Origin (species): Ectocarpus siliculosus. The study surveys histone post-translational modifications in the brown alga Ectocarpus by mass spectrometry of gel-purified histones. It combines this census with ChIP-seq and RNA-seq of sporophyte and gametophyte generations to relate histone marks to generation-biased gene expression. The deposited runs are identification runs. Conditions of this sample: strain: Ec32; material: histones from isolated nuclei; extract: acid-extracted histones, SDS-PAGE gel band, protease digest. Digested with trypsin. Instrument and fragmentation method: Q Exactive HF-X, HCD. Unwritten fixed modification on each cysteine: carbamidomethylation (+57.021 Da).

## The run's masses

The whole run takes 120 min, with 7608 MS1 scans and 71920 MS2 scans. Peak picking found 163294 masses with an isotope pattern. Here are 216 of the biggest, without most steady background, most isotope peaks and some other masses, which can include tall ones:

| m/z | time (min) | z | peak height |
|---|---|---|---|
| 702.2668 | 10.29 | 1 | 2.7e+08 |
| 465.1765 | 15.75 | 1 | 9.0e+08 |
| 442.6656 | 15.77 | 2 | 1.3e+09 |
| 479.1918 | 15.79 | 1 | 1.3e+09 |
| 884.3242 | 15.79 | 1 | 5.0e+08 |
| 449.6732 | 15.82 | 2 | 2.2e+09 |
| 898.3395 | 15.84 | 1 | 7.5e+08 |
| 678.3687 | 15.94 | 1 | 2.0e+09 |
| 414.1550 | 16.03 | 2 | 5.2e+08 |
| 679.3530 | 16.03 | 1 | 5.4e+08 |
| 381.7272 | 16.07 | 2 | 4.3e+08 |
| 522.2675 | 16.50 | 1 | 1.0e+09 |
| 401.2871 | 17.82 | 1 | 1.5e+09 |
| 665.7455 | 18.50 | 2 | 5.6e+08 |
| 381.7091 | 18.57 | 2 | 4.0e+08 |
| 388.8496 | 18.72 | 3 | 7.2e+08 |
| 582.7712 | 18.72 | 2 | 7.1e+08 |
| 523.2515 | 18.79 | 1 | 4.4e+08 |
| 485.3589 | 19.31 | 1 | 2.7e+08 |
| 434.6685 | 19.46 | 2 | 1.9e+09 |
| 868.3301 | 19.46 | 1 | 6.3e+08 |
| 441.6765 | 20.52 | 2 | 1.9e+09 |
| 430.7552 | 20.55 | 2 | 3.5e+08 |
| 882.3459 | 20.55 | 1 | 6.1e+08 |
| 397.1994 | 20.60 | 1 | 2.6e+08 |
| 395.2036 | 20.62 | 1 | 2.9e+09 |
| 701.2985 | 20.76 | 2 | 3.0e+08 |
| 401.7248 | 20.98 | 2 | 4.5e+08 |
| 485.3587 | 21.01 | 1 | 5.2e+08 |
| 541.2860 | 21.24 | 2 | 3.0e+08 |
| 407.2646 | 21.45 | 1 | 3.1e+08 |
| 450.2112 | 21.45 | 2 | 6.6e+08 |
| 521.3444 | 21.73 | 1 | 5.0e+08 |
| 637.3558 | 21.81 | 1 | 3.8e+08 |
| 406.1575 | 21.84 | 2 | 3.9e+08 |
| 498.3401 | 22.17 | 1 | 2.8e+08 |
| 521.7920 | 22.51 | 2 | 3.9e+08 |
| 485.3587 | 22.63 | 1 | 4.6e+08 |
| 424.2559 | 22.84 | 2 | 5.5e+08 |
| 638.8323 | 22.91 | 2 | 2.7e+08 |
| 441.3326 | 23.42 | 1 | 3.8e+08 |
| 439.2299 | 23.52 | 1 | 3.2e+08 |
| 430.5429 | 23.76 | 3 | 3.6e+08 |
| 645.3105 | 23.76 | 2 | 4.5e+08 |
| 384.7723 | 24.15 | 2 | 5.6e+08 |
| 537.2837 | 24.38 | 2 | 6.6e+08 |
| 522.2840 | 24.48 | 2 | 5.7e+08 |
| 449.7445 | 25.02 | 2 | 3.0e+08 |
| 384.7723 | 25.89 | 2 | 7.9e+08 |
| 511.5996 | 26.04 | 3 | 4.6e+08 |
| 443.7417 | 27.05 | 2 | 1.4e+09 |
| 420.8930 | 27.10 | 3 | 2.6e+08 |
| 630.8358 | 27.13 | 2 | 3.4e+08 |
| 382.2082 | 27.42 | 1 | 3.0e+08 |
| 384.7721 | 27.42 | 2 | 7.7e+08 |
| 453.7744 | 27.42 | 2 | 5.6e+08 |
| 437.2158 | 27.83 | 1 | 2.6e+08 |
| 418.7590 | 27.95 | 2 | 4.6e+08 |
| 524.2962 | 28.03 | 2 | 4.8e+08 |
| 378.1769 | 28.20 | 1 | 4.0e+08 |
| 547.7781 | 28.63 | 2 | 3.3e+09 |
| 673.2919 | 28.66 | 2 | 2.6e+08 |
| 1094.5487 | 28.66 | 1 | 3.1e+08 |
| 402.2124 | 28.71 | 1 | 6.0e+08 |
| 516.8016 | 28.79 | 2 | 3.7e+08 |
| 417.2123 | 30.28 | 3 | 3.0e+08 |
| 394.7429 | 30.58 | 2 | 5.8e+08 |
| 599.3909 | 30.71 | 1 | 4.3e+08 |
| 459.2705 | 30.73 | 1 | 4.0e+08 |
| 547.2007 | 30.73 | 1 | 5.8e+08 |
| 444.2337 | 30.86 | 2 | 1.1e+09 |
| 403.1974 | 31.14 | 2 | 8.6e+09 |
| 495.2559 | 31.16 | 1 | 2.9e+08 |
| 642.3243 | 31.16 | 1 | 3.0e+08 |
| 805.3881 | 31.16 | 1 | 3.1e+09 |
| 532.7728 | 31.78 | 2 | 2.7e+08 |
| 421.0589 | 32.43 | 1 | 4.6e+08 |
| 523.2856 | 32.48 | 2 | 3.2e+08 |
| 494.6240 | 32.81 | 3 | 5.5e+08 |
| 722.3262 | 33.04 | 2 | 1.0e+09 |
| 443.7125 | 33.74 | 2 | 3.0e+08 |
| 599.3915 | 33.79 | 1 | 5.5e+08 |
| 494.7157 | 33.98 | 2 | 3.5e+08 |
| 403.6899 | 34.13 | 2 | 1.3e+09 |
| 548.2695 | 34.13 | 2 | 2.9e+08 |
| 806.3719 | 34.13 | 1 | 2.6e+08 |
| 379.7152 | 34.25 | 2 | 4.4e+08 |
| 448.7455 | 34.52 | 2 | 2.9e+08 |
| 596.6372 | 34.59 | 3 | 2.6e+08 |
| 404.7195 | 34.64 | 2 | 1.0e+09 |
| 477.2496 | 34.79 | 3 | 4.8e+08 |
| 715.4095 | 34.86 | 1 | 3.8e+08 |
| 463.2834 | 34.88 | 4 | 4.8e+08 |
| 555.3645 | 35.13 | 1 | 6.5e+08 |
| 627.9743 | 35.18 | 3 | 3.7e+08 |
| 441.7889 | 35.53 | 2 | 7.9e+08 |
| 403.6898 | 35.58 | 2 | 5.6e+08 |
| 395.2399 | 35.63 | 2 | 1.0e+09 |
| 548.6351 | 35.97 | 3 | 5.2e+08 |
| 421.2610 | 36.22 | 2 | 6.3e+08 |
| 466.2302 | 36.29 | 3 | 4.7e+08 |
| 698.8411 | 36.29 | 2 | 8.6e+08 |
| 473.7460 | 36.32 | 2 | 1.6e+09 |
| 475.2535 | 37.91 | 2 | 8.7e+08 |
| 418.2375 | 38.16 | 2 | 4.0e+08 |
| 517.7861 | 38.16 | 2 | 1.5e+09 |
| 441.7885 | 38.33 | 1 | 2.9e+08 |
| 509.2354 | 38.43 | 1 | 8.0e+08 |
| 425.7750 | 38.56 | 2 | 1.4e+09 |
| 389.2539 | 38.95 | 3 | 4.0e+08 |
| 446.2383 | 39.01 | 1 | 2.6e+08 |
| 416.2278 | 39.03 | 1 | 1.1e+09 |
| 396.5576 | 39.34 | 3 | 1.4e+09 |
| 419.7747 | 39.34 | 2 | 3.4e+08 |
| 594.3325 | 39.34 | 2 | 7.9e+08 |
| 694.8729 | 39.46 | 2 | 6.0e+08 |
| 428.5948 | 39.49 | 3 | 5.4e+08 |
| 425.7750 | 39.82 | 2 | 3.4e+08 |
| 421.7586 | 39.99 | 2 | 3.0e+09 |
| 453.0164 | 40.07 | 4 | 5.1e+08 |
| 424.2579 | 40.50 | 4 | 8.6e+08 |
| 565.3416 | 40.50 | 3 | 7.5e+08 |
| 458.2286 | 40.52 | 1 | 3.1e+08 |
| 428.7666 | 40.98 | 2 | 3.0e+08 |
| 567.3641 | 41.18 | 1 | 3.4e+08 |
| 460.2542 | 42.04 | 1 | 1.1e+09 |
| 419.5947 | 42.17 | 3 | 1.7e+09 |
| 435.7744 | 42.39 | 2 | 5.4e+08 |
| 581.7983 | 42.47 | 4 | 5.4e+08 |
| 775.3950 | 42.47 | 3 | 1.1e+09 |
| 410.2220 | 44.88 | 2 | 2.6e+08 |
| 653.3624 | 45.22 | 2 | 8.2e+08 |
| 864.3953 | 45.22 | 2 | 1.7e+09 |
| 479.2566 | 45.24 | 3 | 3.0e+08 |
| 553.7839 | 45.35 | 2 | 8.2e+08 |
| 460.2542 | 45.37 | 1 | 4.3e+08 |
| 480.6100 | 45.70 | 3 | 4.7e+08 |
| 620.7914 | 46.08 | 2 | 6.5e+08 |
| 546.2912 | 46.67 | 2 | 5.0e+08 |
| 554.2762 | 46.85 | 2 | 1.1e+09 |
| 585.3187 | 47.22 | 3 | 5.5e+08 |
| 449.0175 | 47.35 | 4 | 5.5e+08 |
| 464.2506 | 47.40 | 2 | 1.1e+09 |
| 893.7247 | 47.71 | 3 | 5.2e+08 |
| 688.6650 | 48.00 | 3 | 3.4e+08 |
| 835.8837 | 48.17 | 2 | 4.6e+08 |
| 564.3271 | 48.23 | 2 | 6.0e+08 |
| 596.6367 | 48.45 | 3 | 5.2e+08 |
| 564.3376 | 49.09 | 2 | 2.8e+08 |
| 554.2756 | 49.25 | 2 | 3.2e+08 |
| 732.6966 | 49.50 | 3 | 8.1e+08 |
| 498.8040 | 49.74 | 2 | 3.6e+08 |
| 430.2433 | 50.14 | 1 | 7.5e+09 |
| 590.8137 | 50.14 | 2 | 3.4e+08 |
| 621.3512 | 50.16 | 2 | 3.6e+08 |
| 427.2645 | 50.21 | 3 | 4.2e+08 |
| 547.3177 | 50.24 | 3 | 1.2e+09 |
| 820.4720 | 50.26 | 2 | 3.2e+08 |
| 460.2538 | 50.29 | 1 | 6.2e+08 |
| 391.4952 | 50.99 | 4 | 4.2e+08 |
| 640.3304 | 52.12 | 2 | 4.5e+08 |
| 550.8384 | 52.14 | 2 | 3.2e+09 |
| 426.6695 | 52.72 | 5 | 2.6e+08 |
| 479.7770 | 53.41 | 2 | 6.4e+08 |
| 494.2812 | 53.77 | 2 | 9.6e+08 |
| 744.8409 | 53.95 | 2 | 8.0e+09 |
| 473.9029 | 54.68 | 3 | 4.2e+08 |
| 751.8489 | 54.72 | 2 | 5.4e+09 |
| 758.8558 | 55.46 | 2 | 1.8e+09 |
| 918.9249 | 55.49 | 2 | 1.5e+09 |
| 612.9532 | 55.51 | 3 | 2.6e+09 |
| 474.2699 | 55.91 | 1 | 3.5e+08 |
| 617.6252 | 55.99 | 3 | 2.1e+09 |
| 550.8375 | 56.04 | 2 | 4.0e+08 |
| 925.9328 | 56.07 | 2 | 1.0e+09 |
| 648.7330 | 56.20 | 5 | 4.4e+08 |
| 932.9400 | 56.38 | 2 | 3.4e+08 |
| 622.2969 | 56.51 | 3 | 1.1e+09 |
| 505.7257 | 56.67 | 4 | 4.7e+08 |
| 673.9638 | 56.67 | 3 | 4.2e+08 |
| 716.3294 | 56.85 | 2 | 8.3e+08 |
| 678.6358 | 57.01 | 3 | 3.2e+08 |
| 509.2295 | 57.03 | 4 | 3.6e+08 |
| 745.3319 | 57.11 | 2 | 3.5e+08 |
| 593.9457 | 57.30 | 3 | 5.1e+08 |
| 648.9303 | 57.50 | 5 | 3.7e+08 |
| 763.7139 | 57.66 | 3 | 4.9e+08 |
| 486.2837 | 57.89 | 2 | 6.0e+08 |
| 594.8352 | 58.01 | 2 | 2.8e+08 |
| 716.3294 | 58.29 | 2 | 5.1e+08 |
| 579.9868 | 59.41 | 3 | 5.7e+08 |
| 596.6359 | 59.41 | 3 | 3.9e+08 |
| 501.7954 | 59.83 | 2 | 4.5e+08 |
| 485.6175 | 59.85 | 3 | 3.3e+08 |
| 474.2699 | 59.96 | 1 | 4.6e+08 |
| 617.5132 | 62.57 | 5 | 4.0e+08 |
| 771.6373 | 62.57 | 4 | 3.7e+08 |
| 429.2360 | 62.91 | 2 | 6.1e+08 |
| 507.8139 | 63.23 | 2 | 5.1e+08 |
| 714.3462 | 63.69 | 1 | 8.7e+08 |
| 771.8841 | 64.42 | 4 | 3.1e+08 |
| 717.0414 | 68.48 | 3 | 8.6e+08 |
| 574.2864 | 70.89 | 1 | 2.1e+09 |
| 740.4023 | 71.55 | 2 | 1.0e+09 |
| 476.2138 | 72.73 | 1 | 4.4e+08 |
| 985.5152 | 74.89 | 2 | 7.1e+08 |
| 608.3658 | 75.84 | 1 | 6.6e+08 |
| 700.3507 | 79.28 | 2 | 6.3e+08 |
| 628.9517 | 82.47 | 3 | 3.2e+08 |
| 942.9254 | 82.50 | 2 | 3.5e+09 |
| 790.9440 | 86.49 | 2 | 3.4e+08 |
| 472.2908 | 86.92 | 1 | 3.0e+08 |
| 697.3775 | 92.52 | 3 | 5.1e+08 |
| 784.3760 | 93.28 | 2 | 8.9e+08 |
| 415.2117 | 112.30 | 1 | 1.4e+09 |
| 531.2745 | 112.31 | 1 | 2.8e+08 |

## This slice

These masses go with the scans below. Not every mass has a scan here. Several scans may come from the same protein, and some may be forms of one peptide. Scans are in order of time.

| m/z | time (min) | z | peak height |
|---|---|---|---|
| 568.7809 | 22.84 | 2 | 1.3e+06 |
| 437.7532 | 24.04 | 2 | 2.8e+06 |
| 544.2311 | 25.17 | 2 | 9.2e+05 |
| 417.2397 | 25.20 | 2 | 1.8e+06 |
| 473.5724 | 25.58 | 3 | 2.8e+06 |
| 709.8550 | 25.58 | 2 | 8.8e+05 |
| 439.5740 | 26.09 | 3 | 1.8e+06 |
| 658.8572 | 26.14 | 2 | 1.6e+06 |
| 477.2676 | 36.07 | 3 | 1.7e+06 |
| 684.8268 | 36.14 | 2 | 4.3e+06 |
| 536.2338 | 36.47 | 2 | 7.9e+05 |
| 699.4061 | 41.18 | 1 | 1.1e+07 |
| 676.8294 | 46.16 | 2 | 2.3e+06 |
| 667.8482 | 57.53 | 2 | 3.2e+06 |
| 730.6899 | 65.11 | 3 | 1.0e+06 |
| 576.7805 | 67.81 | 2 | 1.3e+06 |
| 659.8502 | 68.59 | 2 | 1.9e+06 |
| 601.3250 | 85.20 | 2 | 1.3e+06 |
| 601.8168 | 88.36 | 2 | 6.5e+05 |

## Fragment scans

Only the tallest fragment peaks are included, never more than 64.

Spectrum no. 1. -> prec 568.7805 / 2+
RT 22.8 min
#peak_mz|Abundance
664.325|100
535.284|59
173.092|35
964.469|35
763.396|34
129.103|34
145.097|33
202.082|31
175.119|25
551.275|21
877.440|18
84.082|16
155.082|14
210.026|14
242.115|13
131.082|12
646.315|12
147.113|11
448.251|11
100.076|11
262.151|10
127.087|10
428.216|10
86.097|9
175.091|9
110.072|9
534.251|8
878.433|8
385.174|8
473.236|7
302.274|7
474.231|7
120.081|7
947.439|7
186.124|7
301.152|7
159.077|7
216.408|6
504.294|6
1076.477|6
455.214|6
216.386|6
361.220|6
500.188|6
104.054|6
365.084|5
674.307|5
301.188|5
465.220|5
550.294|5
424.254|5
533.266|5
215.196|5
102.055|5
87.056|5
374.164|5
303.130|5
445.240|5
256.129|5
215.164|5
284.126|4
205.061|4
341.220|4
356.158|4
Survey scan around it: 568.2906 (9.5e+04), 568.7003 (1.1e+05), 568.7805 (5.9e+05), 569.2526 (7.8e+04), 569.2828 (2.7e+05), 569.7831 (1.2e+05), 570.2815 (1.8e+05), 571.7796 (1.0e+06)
Annotated peaks:
175.119: y1+ +R
262.151: y2+ +S
361.220: y3+ +V
448.251: y4+ +S
535.284: y5+ +S
664.325: y6+ +E
763.396: y7+ +V
877.440: y8+ +N
964.469: y9+ +S
533.266: y10++ +T
173.092: b2+ +AT
374.164: b4+ +SN
473.236: b5+ +V
646.315: y6-H2O+
947.439: y9-NH3+
474.231: y9-NH3++
155.082: b2-H2O+
242.115: b3-H2O+
356.158: b4-H2O+
145.097: a2+
445.240: a5+
202.082: int(SN)
301.152: int(SNV)
303.130: int(TSN)
87.056: N immonium
102.055: E immonium
Likeliest peptide: ATSNVESSVSR
Posterior probability: 99%
Protein: Uncharacterized protein (Esi_0035_0155, D7FYY7)

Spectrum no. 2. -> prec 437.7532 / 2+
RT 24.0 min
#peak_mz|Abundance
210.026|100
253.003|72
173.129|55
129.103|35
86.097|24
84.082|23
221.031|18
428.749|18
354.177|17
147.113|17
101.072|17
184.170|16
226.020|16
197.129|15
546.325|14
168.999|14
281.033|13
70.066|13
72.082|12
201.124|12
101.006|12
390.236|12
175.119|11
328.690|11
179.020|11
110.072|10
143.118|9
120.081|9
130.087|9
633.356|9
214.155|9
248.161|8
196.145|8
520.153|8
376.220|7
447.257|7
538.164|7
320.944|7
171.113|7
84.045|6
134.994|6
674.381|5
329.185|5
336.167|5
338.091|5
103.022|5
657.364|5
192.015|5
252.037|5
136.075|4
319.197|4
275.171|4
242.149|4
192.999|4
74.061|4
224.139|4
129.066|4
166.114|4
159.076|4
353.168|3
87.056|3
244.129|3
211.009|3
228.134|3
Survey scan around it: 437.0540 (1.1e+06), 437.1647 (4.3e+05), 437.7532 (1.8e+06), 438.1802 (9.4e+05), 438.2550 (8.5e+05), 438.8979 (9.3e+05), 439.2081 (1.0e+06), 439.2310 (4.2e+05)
Annotated peaks:
147.113: y1+ +K
248.161: y2+ +T
319.197: y3+ +A
390.236: y4+ +A
546.325: y6+ +GV
633.356: y7+ +S
242.149: b2+ +QL
329.185: b3+ +S
129.103: y1-H2O+
130.087: y1-NH3+
224.139: b2-H2O+
101.072: a1+
214.155: a2+
428.749: prec-H2O++
228.134: int(GVA)
244.129: int(SGV)
72.082: V immonium
74.061: T immonium
84.045: Q-NH3 immonium
84.082: K-NH3 immonium
86.097: L/I immonium
Likeliest peptide: QLSGVAATK
Posterior probability: 90%
Also possible: SLQVATQK (confidence 5%)
Another sequence also explains some of the peaks.
Protein: Uncharacterized protein (Esi_0217_0022, D7FRQ3)

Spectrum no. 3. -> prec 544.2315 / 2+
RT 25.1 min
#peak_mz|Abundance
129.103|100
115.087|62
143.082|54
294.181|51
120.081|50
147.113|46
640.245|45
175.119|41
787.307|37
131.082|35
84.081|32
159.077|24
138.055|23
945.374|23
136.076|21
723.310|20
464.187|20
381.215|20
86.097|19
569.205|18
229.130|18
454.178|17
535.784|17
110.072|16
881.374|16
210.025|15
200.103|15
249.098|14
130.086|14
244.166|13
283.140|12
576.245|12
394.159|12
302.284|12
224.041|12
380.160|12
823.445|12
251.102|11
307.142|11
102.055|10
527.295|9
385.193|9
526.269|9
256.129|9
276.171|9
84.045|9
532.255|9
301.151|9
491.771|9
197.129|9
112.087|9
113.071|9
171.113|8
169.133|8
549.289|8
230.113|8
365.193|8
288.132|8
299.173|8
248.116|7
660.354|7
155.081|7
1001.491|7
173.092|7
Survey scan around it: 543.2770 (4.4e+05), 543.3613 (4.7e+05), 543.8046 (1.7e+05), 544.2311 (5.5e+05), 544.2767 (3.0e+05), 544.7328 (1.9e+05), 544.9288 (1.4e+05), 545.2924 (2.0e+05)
Annotated peaks:
147.113: y1+ +K
307.142: y2+ +C
454.178: y3+ +M[Oxidation]
569.205: y4+ +D
640.245: y5+ +A
787.307: y6+ +F
394.159: y6++
945.374: y8+ +GT
143.082: b2+ +AA
200.103: b3+ +G
301.151: b4+ +T
129.103: y1-H2O+
130.086: y1-NH3+
576.245: y5-CH4SO+
723.310: y6-CH4SO+
881.374: y8-CH4SO+
464.187: y8-H2O++
283.140: b4-H2O+
115.087: a2+
230.113: int(AGT)
84.081: K-NH3 immonium
120.081: F immonium
Likeliest peptide: AAGTFADM[Oxidation]CK
Posterior probability: 99%
Protein: Uncharacterized protein (Esi_0035_0155, D7FYY7)

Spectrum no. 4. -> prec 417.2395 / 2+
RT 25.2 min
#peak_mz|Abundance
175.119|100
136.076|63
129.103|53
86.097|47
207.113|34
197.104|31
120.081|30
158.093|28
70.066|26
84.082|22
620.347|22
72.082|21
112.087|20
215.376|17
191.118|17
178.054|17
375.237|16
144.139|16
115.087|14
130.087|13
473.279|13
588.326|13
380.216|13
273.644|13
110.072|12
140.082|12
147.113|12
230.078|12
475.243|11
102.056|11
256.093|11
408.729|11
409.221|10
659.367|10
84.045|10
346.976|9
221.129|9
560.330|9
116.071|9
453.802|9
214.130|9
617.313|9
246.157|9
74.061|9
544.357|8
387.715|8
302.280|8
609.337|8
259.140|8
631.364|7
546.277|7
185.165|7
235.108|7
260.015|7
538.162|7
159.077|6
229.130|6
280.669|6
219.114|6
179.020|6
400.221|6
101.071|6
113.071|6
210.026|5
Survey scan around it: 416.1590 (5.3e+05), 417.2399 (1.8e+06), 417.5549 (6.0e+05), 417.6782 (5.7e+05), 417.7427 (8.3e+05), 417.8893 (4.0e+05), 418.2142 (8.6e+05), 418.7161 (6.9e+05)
Annotated peaks:
175.119: y1+ +R
246.157: y2+ +A
473.279: y4+ +NL
620.347: y5+ +F
214.130: b2+ +GR
475.243: b4+ +FN
588.326: b5+ +L
659.367: b6+ +A
158.093: y1-NH3+
229.130: y2-NH3+
380.216: y6-NH3++
197.104: b2-NH3+
560.330: a5+
408.729: prec-NH3++
86.097: L/I immonium
112.087: R-NH3 immonium
120.081: F immonium
Likeliest peptide: GRFNLAR
Posterior probability: 75%
Protein: Uncharacterized protein (Esi_0217_0022, D7FRQ3), if the peptide is right

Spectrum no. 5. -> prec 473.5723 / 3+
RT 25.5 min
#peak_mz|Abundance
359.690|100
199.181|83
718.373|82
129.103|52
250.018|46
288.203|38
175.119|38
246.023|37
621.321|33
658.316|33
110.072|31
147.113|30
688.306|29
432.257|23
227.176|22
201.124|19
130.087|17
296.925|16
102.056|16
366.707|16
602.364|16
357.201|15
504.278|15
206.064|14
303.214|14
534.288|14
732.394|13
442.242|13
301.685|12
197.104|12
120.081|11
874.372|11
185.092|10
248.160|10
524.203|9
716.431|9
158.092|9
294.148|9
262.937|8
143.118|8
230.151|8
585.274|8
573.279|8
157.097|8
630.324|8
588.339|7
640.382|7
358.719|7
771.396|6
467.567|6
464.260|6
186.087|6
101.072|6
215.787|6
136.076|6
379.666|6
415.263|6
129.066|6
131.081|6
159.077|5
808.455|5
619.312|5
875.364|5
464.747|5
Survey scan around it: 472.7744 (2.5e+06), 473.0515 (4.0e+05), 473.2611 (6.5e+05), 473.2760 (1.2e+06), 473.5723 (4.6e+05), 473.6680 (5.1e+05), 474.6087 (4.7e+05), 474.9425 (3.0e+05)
Annotated peaks:
175.119: y1+ +R
303.214: y2+ +K
432.257: y3+ +E
602.364: y5+ +GI
301.685: y5++
573.279: b4+
688.306: b5+ +D
874.372: b7+ +EG
158.092: y1-NH3+
357.201: y6-H2O++
467.567: prec-H2O+++
102.056: E immonium
Likeliest peptide: RWETDEGIEKR
Posterior probability: 99%
Protein: Uncharacterized protein (Esi_0035_0155, D7FYY7)

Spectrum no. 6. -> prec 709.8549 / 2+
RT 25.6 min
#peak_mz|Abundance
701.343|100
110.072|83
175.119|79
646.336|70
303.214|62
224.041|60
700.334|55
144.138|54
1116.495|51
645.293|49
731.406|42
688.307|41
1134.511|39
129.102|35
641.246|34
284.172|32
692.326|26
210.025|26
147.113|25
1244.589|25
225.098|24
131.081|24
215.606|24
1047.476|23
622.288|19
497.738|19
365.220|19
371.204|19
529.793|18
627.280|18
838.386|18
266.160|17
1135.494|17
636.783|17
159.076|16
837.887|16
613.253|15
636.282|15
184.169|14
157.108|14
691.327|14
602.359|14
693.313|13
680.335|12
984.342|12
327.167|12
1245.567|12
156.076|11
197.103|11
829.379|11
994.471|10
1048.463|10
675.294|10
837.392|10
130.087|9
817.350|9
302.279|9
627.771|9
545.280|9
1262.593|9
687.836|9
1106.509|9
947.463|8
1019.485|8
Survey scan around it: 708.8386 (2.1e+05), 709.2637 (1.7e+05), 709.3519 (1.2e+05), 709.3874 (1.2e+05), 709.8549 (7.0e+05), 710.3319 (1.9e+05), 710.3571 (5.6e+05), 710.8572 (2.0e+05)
The same neutral mass as scan 5, at another charge and at about the same time. Shared peaks include scan 5's b5+, y1+, y2+ and y5+.
Annotated peaks:
175.119: y1+ +R
303.214: y2+ +K
602.359: y5+ +GIE
731.406: y6+ +E
1262.593: y10+
688.307: b5+
817.350: b6+ +E
1116.495: b9+ +GIE
1244.589: b10+ +K
157.108: y1-H2O+
1245.567: y10-NH3+
701.343: prec-NH3++
Likeliest peptide: RWETDEGIEKR
Posterior probability: 99%
Protein: Uncharacterized protein (Esi_0035_0155, D7FYY7)

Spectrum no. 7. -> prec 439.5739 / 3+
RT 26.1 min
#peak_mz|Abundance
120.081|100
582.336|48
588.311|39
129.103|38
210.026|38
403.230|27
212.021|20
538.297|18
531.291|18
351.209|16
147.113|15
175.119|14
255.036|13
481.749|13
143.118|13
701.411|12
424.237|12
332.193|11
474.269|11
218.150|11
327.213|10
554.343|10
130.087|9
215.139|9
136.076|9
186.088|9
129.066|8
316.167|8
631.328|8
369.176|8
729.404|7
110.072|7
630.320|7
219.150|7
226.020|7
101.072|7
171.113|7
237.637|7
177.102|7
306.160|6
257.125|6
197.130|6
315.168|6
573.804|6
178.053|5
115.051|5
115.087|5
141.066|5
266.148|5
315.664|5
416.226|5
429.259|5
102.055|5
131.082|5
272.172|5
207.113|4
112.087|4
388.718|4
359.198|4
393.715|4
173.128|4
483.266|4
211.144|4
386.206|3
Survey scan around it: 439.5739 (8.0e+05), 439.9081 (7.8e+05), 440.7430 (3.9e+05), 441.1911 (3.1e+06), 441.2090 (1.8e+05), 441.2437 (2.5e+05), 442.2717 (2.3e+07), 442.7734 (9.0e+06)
Annotated peaks:
147.113: y1+ +K
218.150: y2+ +A
332.193: y3+ +N
403.230: y4+ +A
474.269: y5+ +A
237.637: y5++
531.291: y6+ +G
266.148: y6++
588.311: y7+ +G
573.804: y12++
171.113: b2+ +AV
327.213: b3+ +R
582.336: b6+ +PTG
729.404: b7+ +F
393.715: b8++ +G
129.103: y1-H2O+
130.087: y1-NH3+
315.168: y3-NH3+
386.206: y4-NH3+
143.118: a2+
554.343: a6+
701.411: a7+
101.072: int(GA-CO)
115.051: int(GG)
129.066: int(GA)
186.088: int(AN)
257.125: int(AAN)
112.087: R-NH3 immonium
120.081: F immonium
Likeliest peptide: AVRPTGFGGAANAK
Posterior probability: 99%
Protein: Uncharacterized protein (Esi_0035_0155, D7FYY7)

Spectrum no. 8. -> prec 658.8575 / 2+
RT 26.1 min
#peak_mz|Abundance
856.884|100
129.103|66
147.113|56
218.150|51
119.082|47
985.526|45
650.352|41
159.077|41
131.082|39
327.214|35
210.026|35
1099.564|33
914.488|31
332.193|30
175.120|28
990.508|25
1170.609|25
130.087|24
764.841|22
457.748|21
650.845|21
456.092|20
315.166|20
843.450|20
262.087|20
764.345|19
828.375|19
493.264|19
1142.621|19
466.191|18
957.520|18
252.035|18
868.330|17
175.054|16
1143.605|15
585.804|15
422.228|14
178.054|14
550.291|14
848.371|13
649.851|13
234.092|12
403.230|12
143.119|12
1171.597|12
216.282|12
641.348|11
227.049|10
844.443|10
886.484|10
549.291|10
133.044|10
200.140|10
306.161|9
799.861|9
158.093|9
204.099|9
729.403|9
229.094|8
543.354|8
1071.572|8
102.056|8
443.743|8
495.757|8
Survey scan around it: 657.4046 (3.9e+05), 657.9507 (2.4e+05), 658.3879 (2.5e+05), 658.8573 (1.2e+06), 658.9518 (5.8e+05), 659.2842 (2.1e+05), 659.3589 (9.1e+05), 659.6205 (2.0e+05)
Same neutral mass as scan 7, in a different charge state and at about the same time. Shared peaks include scan 7's b3+, b7+, y1+, y2+, y3+ and y4+.
Annotated peaks:
147.113: y1+ +K
218.150: y2+ +A
332.193: y3+ +N
403.230: y4+ +A
990.508: y11+
495.757: y11++
327.214: b3+ +AVR
729.403: b7+
843.450: b9+ +GG
422.228: b9++
914.488: b10+ +A
457.748: b10++
985.526: b11+ +A
493.264: b11++
1099.564: b12+ +N
550.291: b12++
1170.609: b13+ +A
585.804: b13++
129.103: y1-H2O+
130.087: y1-NH3+
200.140: y2-H2O+
315.166: y3-NH3+
143.119: a2+
1071.572: a12+
649.851: prec-H2O++
650.352: prec-NH3++
131.082: int(TG-CO)
159.077: int(TG)
Likeliest peptide: AVRPTGFGGAANAK
Posterior probability: 99%
Protein: Uncharacterized protein (Esi_0035_0155, D7FYY7)

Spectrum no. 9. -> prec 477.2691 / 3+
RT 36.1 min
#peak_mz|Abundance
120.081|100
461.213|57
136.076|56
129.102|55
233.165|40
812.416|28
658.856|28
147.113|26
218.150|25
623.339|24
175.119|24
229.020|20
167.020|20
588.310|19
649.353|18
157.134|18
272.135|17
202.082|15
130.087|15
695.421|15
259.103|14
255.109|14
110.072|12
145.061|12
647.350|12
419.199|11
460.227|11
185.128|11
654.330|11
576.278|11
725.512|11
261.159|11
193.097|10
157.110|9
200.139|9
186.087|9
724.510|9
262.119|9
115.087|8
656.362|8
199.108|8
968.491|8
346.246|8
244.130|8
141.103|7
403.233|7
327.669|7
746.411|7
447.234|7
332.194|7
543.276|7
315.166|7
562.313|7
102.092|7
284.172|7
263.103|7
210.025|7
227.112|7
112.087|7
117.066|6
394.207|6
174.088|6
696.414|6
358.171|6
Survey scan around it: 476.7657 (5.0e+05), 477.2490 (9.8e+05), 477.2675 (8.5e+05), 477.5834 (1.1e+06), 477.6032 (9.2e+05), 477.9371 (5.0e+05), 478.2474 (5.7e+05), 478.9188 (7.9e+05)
Relative to scan 8, the neutral mass is about 113.09 Da heavier. Recurring here: that scan's y1+, y2+, y3+ and y4+.
Annotated peaks:
147.113: y1+ +K
218.150: y2+ +A
332.194: y3+ +N
403.233: y4+ +A
588.310: y7+ +GGA
623.339: y13++
658.856: y14++ +A
185.128: b2+ +LA
695.421: b7+
129.102: y1-H2O+
130.087: y1-NH3+
200.139: y2-H2O+
315.166: y3-NH3+
157.134: a2+
186.087: int(GGA)
262.119: int(GFG)
112.087: R-NH3 immonium
120.081: F immonium
Likeliest peptide: LAVRPTGFGGAANAK
Posterior probability: 99%
Protein: Uncharacterized protein (Esi_0035_0155, D7FYY7)

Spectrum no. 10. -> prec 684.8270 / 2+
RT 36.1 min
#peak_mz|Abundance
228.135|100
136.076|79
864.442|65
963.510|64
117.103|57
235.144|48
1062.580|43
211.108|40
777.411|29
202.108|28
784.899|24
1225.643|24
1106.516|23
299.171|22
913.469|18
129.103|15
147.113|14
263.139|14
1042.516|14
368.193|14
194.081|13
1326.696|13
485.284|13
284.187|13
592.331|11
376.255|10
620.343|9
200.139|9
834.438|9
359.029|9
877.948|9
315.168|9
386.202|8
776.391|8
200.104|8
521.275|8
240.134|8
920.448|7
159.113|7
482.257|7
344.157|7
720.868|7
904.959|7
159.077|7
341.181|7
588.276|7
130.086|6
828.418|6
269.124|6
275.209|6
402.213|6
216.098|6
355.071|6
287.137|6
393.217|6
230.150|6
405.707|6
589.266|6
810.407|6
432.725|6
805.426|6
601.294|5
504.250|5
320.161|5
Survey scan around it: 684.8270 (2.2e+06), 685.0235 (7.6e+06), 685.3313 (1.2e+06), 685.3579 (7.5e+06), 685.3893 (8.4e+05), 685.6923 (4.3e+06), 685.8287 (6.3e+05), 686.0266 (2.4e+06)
Annotated peaks:
147.113: y1+ +K
393.217: y3+ +M[Oxidation]V
521.275: y4+ +Q
620.343: y5+ +V
805.426: y7+ +NA
920.448: y8+ +D
1106.516: y10+ +GE
263.139: b2+ +VY
320.161: b3+ +G
129.103: y1-H2O+
130.086: y1-NH3+
504.250: y4-NH3+
1042.516: y10-CH4SO+
235.144: a2+
136.076: Y immonium
Likeliest peptide: VYGEDNAVQM[Oxidation]VK
Posterior probability: 99%
Protein: Uncharacterized protein (Esi_0035_0155, D7FYY7)
Looks chimeric with: VQASVGANTYVVSGQSETKK [z=3] - b2+ 228.135, y2+ 275.209, b3+ 299.171, y3+ 376.255, b4+ 386.202, y5+ 592.331, y7+ 777.411, b9+ 828.418, y8+ 864.442, y9+ 963.510, y10+ 1062.580, y11+ 1225.643, y12+ 1326.696

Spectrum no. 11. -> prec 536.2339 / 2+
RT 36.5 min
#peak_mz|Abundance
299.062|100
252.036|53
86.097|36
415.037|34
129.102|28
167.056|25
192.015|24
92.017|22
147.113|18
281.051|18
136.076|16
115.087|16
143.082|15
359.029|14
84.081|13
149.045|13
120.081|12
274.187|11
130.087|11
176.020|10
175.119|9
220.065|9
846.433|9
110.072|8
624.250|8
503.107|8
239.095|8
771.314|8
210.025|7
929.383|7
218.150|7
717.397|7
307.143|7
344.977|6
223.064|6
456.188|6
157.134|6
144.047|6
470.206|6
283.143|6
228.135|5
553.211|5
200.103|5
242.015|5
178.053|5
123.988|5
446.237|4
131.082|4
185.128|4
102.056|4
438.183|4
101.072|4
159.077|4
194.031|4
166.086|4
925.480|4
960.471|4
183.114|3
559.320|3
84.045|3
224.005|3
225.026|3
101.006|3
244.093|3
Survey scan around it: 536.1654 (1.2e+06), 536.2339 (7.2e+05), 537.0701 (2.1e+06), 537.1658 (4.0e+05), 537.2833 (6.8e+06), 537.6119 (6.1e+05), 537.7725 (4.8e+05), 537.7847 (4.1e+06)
Against scan 3, this peptide measures about 16.00 Da lighter. The peaks in common include that scan's b2+, b3+, y1+ and y2+. Moved by the same mass: scan 3's y3+ to 438.183, y4+ to 553.211, y5+ to 624.250, y6+ to 771.314, y8+ to 929.383.
Annotated peaks:
147.113: y1+ +K
307.143: y2+ +C
438.183: y3+ +M
553.211: y4+ +D
624.250: y5+ +A
771.314: y6+ +F
929.383: y8+ +GT
143.082: b2+ +AA
200.103: b3+ +G
129.102: y1-H2O+
130.087: y1-NH3+
456.188: y8-H2O++
283.143: b4-H2O+
115.087: a2+
84.081: K-NH3 immonium
120.081: F immonium
Likeliest peptide: AAGTFADMCK
Posterior probability: 99%
Protein: Uncharacterized protein (Esi_0035_0155, D7FYY7)

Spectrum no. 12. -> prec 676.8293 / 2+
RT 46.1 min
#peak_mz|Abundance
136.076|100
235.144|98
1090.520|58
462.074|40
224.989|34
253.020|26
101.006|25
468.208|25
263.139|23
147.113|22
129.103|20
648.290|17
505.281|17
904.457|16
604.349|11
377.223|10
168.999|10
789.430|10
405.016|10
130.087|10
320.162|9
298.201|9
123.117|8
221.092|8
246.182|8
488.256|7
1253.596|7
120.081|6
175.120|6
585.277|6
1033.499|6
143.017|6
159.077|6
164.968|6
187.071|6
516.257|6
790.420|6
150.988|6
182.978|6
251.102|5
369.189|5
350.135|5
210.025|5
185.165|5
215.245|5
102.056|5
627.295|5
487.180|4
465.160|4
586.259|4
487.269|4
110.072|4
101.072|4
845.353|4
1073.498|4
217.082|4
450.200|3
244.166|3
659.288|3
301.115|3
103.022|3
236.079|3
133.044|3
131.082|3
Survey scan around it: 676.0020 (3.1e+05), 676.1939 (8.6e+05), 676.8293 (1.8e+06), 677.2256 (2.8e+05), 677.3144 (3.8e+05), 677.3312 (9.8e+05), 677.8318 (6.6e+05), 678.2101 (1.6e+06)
Relative to scan 10, this peptide measures about 16.00 Da lighter. Recurring here: scan 10's b2+, b3+ and y1+. Shifted by that mass: that scan's y3+ to 377.223, y4+ to 505.281, y5+ to 604.349, y7+ to 789.430, y8+ to 904.457.
Annotated peaks:
147.113: y1+ +K
246.182: y2+ +V
377.223: y3+ +M
505.281: y4+ +Q
604.349: y5+ +V
789.430: y7+ +NA
904.457: y8+ +D
1033.499: y9+ +E
1090.520: y10+ +G
1253.596: y11+ +Y
627.295: y11++
263.139: b2+ +VY
320.162: b3+ +G
129.103: y1-H2O+
130.087: y1-NH3+
487.269: y4-H2O+
488.256: y4-NH3+
1073.498: y10-NH3+
235.144: a2+
159.077: int(GE-CO)
187.071: int(GE)
221.092: int(YG)
301.115: int(DNA)
350.135: int(YGE)
465.160: int(YGED)
101.072: Q immonium
102.056: E immonium
136.076: Y immonium
Likeliest peptide: VYGEDNAVQMVK
Posterior probability: 99%
Protein: Uncharacterized protein (Esi_0035_0155, D7FYY7)

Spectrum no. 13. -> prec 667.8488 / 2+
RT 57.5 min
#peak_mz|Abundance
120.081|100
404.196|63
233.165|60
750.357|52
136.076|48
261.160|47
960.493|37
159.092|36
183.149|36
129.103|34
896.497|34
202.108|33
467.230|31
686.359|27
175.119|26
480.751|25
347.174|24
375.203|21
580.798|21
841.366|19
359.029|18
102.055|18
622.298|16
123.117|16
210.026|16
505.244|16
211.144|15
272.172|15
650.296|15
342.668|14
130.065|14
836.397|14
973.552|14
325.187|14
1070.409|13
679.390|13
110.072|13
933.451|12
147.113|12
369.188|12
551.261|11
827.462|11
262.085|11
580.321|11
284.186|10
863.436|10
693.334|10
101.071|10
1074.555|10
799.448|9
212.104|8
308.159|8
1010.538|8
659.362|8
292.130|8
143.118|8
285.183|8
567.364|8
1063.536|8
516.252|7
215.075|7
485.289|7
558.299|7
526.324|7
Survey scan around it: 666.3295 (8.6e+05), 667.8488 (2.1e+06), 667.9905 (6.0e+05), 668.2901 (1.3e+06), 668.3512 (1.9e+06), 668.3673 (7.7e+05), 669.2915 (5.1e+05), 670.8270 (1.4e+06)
Annotated peaks:
175.119: y1+ +R
551.261: y5+
622.298: y6+ +A
693.334: y7+ +A
347.174: y7++
750.357: y8+ +G
863.436: y9+ +I
960.493: y10+ +P
480.751: y10++
261.160: b2+ +FL
375.203: b3+ +N
558.299: y6-CH4SO+
686.359: y8-CH4SO+
799.448: y9-CH4SO+
896.497: y10-CH4SO+
1010.538: y11-CH4SO+
233.165: a2+
325.187: int(LNP)
120.081: F immonium
Likeliest peptide: FLNPIGAASAAM[Oxidation]R
Posterior probability: 99%
Protein: Uncharacterized protein (Esi_0217_0022, D7FRQ3)

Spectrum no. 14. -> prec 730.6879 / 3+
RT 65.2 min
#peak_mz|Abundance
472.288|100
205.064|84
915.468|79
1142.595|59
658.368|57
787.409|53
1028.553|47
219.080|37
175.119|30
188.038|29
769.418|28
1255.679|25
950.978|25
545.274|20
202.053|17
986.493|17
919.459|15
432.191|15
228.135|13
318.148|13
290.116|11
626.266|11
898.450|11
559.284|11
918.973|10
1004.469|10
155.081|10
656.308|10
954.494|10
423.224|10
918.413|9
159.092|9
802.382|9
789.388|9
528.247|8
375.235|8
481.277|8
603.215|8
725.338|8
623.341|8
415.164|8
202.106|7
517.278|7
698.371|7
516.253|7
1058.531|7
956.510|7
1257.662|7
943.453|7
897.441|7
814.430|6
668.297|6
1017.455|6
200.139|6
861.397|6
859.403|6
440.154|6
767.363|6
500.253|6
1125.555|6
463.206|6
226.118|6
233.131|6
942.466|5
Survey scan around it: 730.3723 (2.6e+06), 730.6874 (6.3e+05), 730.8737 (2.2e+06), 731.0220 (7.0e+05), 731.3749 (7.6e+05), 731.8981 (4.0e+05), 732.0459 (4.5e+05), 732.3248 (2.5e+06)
Annotated peaks: none
Likeliest peptide: no reliable match

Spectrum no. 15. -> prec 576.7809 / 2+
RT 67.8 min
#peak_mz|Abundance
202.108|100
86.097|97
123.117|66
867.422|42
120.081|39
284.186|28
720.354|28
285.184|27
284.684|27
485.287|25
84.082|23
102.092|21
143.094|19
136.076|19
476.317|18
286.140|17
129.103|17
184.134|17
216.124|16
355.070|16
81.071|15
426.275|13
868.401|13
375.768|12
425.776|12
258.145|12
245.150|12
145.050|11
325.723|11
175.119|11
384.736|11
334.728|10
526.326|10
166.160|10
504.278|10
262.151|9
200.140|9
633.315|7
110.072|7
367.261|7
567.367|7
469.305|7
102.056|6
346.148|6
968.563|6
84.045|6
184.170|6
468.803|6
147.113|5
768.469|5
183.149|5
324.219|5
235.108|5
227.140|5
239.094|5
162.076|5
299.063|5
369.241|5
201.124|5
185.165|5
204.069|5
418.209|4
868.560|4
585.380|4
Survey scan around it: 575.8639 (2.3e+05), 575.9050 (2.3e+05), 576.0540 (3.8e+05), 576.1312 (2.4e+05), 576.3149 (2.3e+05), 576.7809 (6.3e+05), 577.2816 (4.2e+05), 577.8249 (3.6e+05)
Annotated peaks:
175.119: y1+ +R
262.151: y2+ +S
504.278: y4+ +IE
633.315: y5+ +E
720.354: y6+ +S
867.422: y7+ +F
286.140: b3+ +DGI
258.145: a3+
84.045: E-H2O immonium
86.097: L/I immonium
102.056: E immonium
120.081: F immonium
Likeliest peptide: DGIFSEIESR
Posterior probability: 99%
Protein: LNR domain-containing protein (Esi_0051_0013, D7G3F4)

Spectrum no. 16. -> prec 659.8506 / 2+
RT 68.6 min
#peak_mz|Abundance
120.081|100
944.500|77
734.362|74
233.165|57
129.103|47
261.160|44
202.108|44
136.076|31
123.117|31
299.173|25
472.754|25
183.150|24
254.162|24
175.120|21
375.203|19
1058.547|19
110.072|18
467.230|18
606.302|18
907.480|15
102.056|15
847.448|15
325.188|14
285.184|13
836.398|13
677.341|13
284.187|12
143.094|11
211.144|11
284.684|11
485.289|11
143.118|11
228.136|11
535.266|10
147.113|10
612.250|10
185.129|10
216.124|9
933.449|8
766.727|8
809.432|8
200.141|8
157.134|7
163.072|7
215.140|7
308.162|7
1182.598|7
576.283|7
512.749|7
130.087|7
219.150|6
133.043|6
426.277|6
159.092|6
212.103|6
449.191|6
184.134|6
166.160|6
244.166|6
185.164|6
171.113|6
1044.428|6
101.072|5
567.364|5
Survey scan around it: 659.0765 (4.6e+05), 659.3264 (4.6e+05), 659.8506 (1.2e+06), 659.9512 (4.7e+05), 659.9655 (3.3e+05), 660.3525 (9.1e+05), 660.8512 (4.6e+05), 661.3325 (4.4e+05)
Relative to scan 13, this peptide measures about 16.00 Da lighter. Shared peaks include scan 13's b2+, b3+ and y1+. Shifted by that mass: scan 13's y5+ to 535.266, y6+ to 606.302, y7+ to 677.341, y8+ to 734.362, y9+ to 847.448.
Annotated peaks:
175.120: y1+ +R
535.266: y5+
606.302: y6+ +A
677.341: y7+ +A
734.362: y8+ +G
847.448: y9+ +I
944.500: y10+ +P
472.754: y10++
1058.547: y11+ +N
261.160: b2+ +FL
375.203: b3+ +N
233.165: a2+
143.118: int(IG-CO)
171.113: int(IG)
183.150: int(PI-CO)
200.141: int(LN-CO)
211.144: int(PI)
212.103: int(NP)
228.136: int(LN)
325.188: int(LNP)
120.081: F immonium
Likeliest peptide: FLNPIGAASAAMR
Posterior probability: 99%
Protein: Uncharacterized protein (Esi_0217_0022, D7FRQ3)

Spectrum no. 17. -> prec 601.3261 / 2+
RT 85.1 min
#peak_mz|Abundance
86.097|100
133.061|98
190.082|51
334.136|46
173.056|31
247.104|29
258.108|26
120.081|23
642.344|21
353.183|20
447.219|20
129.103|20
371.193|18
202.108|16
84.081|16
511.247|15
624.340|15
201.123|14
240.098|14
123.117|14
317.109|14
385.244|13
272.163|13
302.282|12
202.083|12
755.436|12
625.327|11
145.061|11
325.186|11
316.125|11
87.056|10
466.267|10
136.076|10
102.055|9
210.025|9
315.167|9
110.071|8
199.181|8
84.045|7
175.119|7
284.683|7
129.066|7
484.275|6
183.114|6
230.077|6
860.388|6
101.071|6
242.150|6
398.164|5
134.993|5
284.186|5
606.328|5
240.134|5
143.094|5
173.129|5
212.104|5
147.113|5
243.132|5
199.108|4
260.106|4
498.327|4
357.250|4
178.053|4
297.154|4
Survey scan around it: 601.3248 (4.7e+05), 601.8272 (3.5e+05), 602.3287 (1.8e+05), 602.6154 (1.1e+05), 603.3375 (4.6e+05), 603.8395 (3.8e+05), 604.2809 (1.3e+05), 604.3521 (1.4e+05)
Annotated peaks:
133.061: y1+ +N
190.082: y2+ +G
247.104: y3+ +G
334.136: y4+ +S
447.219: y5+ +I
258.108: b2+ +EQ
371.193: b3+ +I
484.275: b4+ +L
642.344: b6+ +SA
755.436: b7+ +I
173.056: y2-NH3+
230.077: y3-NH3+
316.125: y4-H2O+
317.109: y4-NH3+
240.098: b2-H2O+
353.183: b3-H2O+
466.267: b4-H2O+
624.340: b6-H2O+
625.327: b6-NH3+
102.055: a1+
145.061: int(SG)
173.129: int(LS-CO)
183.114: int(LS-H2O)
201.123: int(LS)
202.083: int(SGG)
242.150: int(QI)
272.163: int(LSA)
315.167: int(ISGG)
385.244: int(ILSA)
84.045: E-H2O immonium
86.097: L/I immonium
87.056: N immonium
101.071: Q immonium
Likeliest peptide: EQILSAIISGGN
Posterior probability: 99%
Protein: Uncharacterized protein (Esi_0035_0155, D7FYY7)

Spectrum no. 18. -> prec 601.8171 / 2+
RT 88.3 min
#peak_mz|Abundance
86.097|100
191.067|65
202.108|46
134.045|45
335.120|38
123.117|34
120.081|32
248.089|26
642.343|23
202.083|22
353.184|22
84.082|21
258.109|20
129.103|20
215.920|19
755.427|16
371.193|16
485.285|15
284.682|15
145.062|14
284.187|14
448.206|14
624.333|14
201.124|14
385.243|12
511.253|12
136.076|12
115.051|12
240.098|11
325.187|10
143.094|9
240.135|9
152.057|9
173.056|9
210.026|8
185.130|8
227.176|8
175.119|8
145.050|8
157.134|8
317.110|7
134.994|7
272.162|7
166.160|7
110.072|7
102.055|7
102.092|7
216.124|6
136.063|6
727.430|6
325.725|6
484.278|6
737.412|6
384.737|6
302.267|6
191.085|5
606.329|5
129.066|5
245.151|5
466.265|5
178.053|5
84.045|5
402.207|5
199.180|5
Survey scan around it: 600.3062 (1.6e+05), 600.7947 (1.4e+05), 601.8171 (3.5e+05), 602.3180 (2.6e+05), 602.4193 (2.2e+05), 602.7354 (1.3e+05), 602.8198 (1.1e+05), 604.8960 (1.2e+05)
Relative to scan 17, this peptide measures about 0.98 Da heavier. Recurring here: scan 17's b2+, b3+, b4+, b6+ and b7+. Moved by the same mass: that scan's y1+ to 134.045, y2+ to 191.067, y3+ to 248.089, y4+ to 335.120, y5+ to 448.206.
Annotated peaks:
134.045: y1+ +N[Deamidated]
191.067: y2+ +G
248.089: y3+ +G
335.120: y4+ +S
448.206: y5+ +I
258.109: b2+ +EQ
371.193: b3+ +I
484.278: b4+ +L
642.343: b6+ +SA
755.427: b7+ +I
173.056: y2-H2O+
317.110: y4-H2O+
240.098: b2-H2O+
353.184: b3-H2O+
466.265: b4-H2O+
624.333: b6-H2O+
737.412: b7-H2O+
102.055: a1+
115.051: int(GG)
145.062: int(SG)
157.134: int(AI-CO)
185.130: int(AI)
199.180: int(IL-CO)
201.124: int(LS)
202.083: int(SGG)
227.176: int(IL)
272.162: int(LSA)
385.243: int(ILSA)
84.045: E-H2O immonium
86.097: L/I immonium
Likeliest peptide: EQILSAIISGGN[Deamidated]
Posterior probability: 99%
Protein: Uncharacterized protein (Esi_0035_0155, D7FYY7)

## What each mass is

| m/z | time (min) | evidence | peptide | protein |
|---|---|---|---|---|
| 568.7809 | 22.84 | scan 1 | ATSNVESSVSR | Uncharacterized protein (D7FYY7) |
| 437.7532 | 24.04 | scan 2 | QLSGVAATK | Uncharacterized protein (D7FRQ3) |
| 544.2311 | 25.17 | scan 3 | AAGTFADM[Oxidation]CK | Uncharacterized protein (D7FYY7) |
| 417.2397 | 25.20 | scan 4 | GRFNLAR (uncertain) | Uncharacterized protein (D7FRQ3), if the peptide is right |
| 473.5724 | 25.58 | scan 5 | RWETDEGIEKR | Uncharacterized protein (D7FYY7) |
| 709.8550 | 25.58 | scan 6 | RWETDEGIEKR | Uncharacterized protein (D7FYY7) |
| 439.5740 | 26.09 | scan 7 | AVRPTGFGGAANAK | Uncharacterized protein (D7FYY7) |
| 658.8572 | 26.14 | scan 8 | AVRPTGFGGAANAK | Uncharacterized protein (D7FYY7) |
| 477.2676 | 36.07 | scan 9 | LAVRPTGFGGAANAK | Uncharacterized protein (D7FYY7) |
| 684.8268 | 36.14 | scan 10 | VYGEDNAVQM[Oxidation]VK | Uncharacterized protein (D7FYY7) |
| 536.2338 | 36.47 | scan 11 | AAGTFADMCK | Uncharacterized protein (D7FYY7) |
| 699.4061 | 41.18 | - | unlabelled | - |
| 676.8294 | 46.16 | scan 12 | VYGEDNAVQMVK | Uncharacterized protein (D7FYY7) |
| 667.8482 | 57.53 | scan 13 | FLNPIGAASAAM[Oxidation]R | Uncharacterized protein (D7FRQ3) |
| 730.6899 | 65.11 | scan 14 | unlabelled | - |
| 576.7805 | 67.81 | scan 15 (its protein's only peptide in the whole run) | DGIFSEIESR | LNR domain-containing protein (D7G3F4) (rests on one peptide) |
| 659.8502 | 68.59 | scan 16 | FLNPIGAASAAMR | Uncharacterized protein (D7FRQ3) |
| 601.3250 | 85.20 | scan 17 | EQILSAIISGGN | Uncharacterized protein (D7FYY7) |
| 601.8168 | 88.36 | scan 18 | EQILSAIISGGN[Deamidated] | Uncharacterized protein (D7FYY7) |

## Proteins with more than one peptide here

- Scans 1, 3, 5, 6, 7, 8, 9, 10, 11, 12, 17 and 18: 7 peptides of Uncharacterized protein (Esi_0035_0155, D7FYY7). These scans cover residues 50-60, 69-101, 141-155 and 197-208 of its 208 residues.
- Scans 2, 13 and 16: 2 peptides of Uncharacterized protein (Esi_0217_0022, D7FRQ3). These scans cover residues 4-16 and 92-100 of its 119 residues. Scan 4 may belong here too.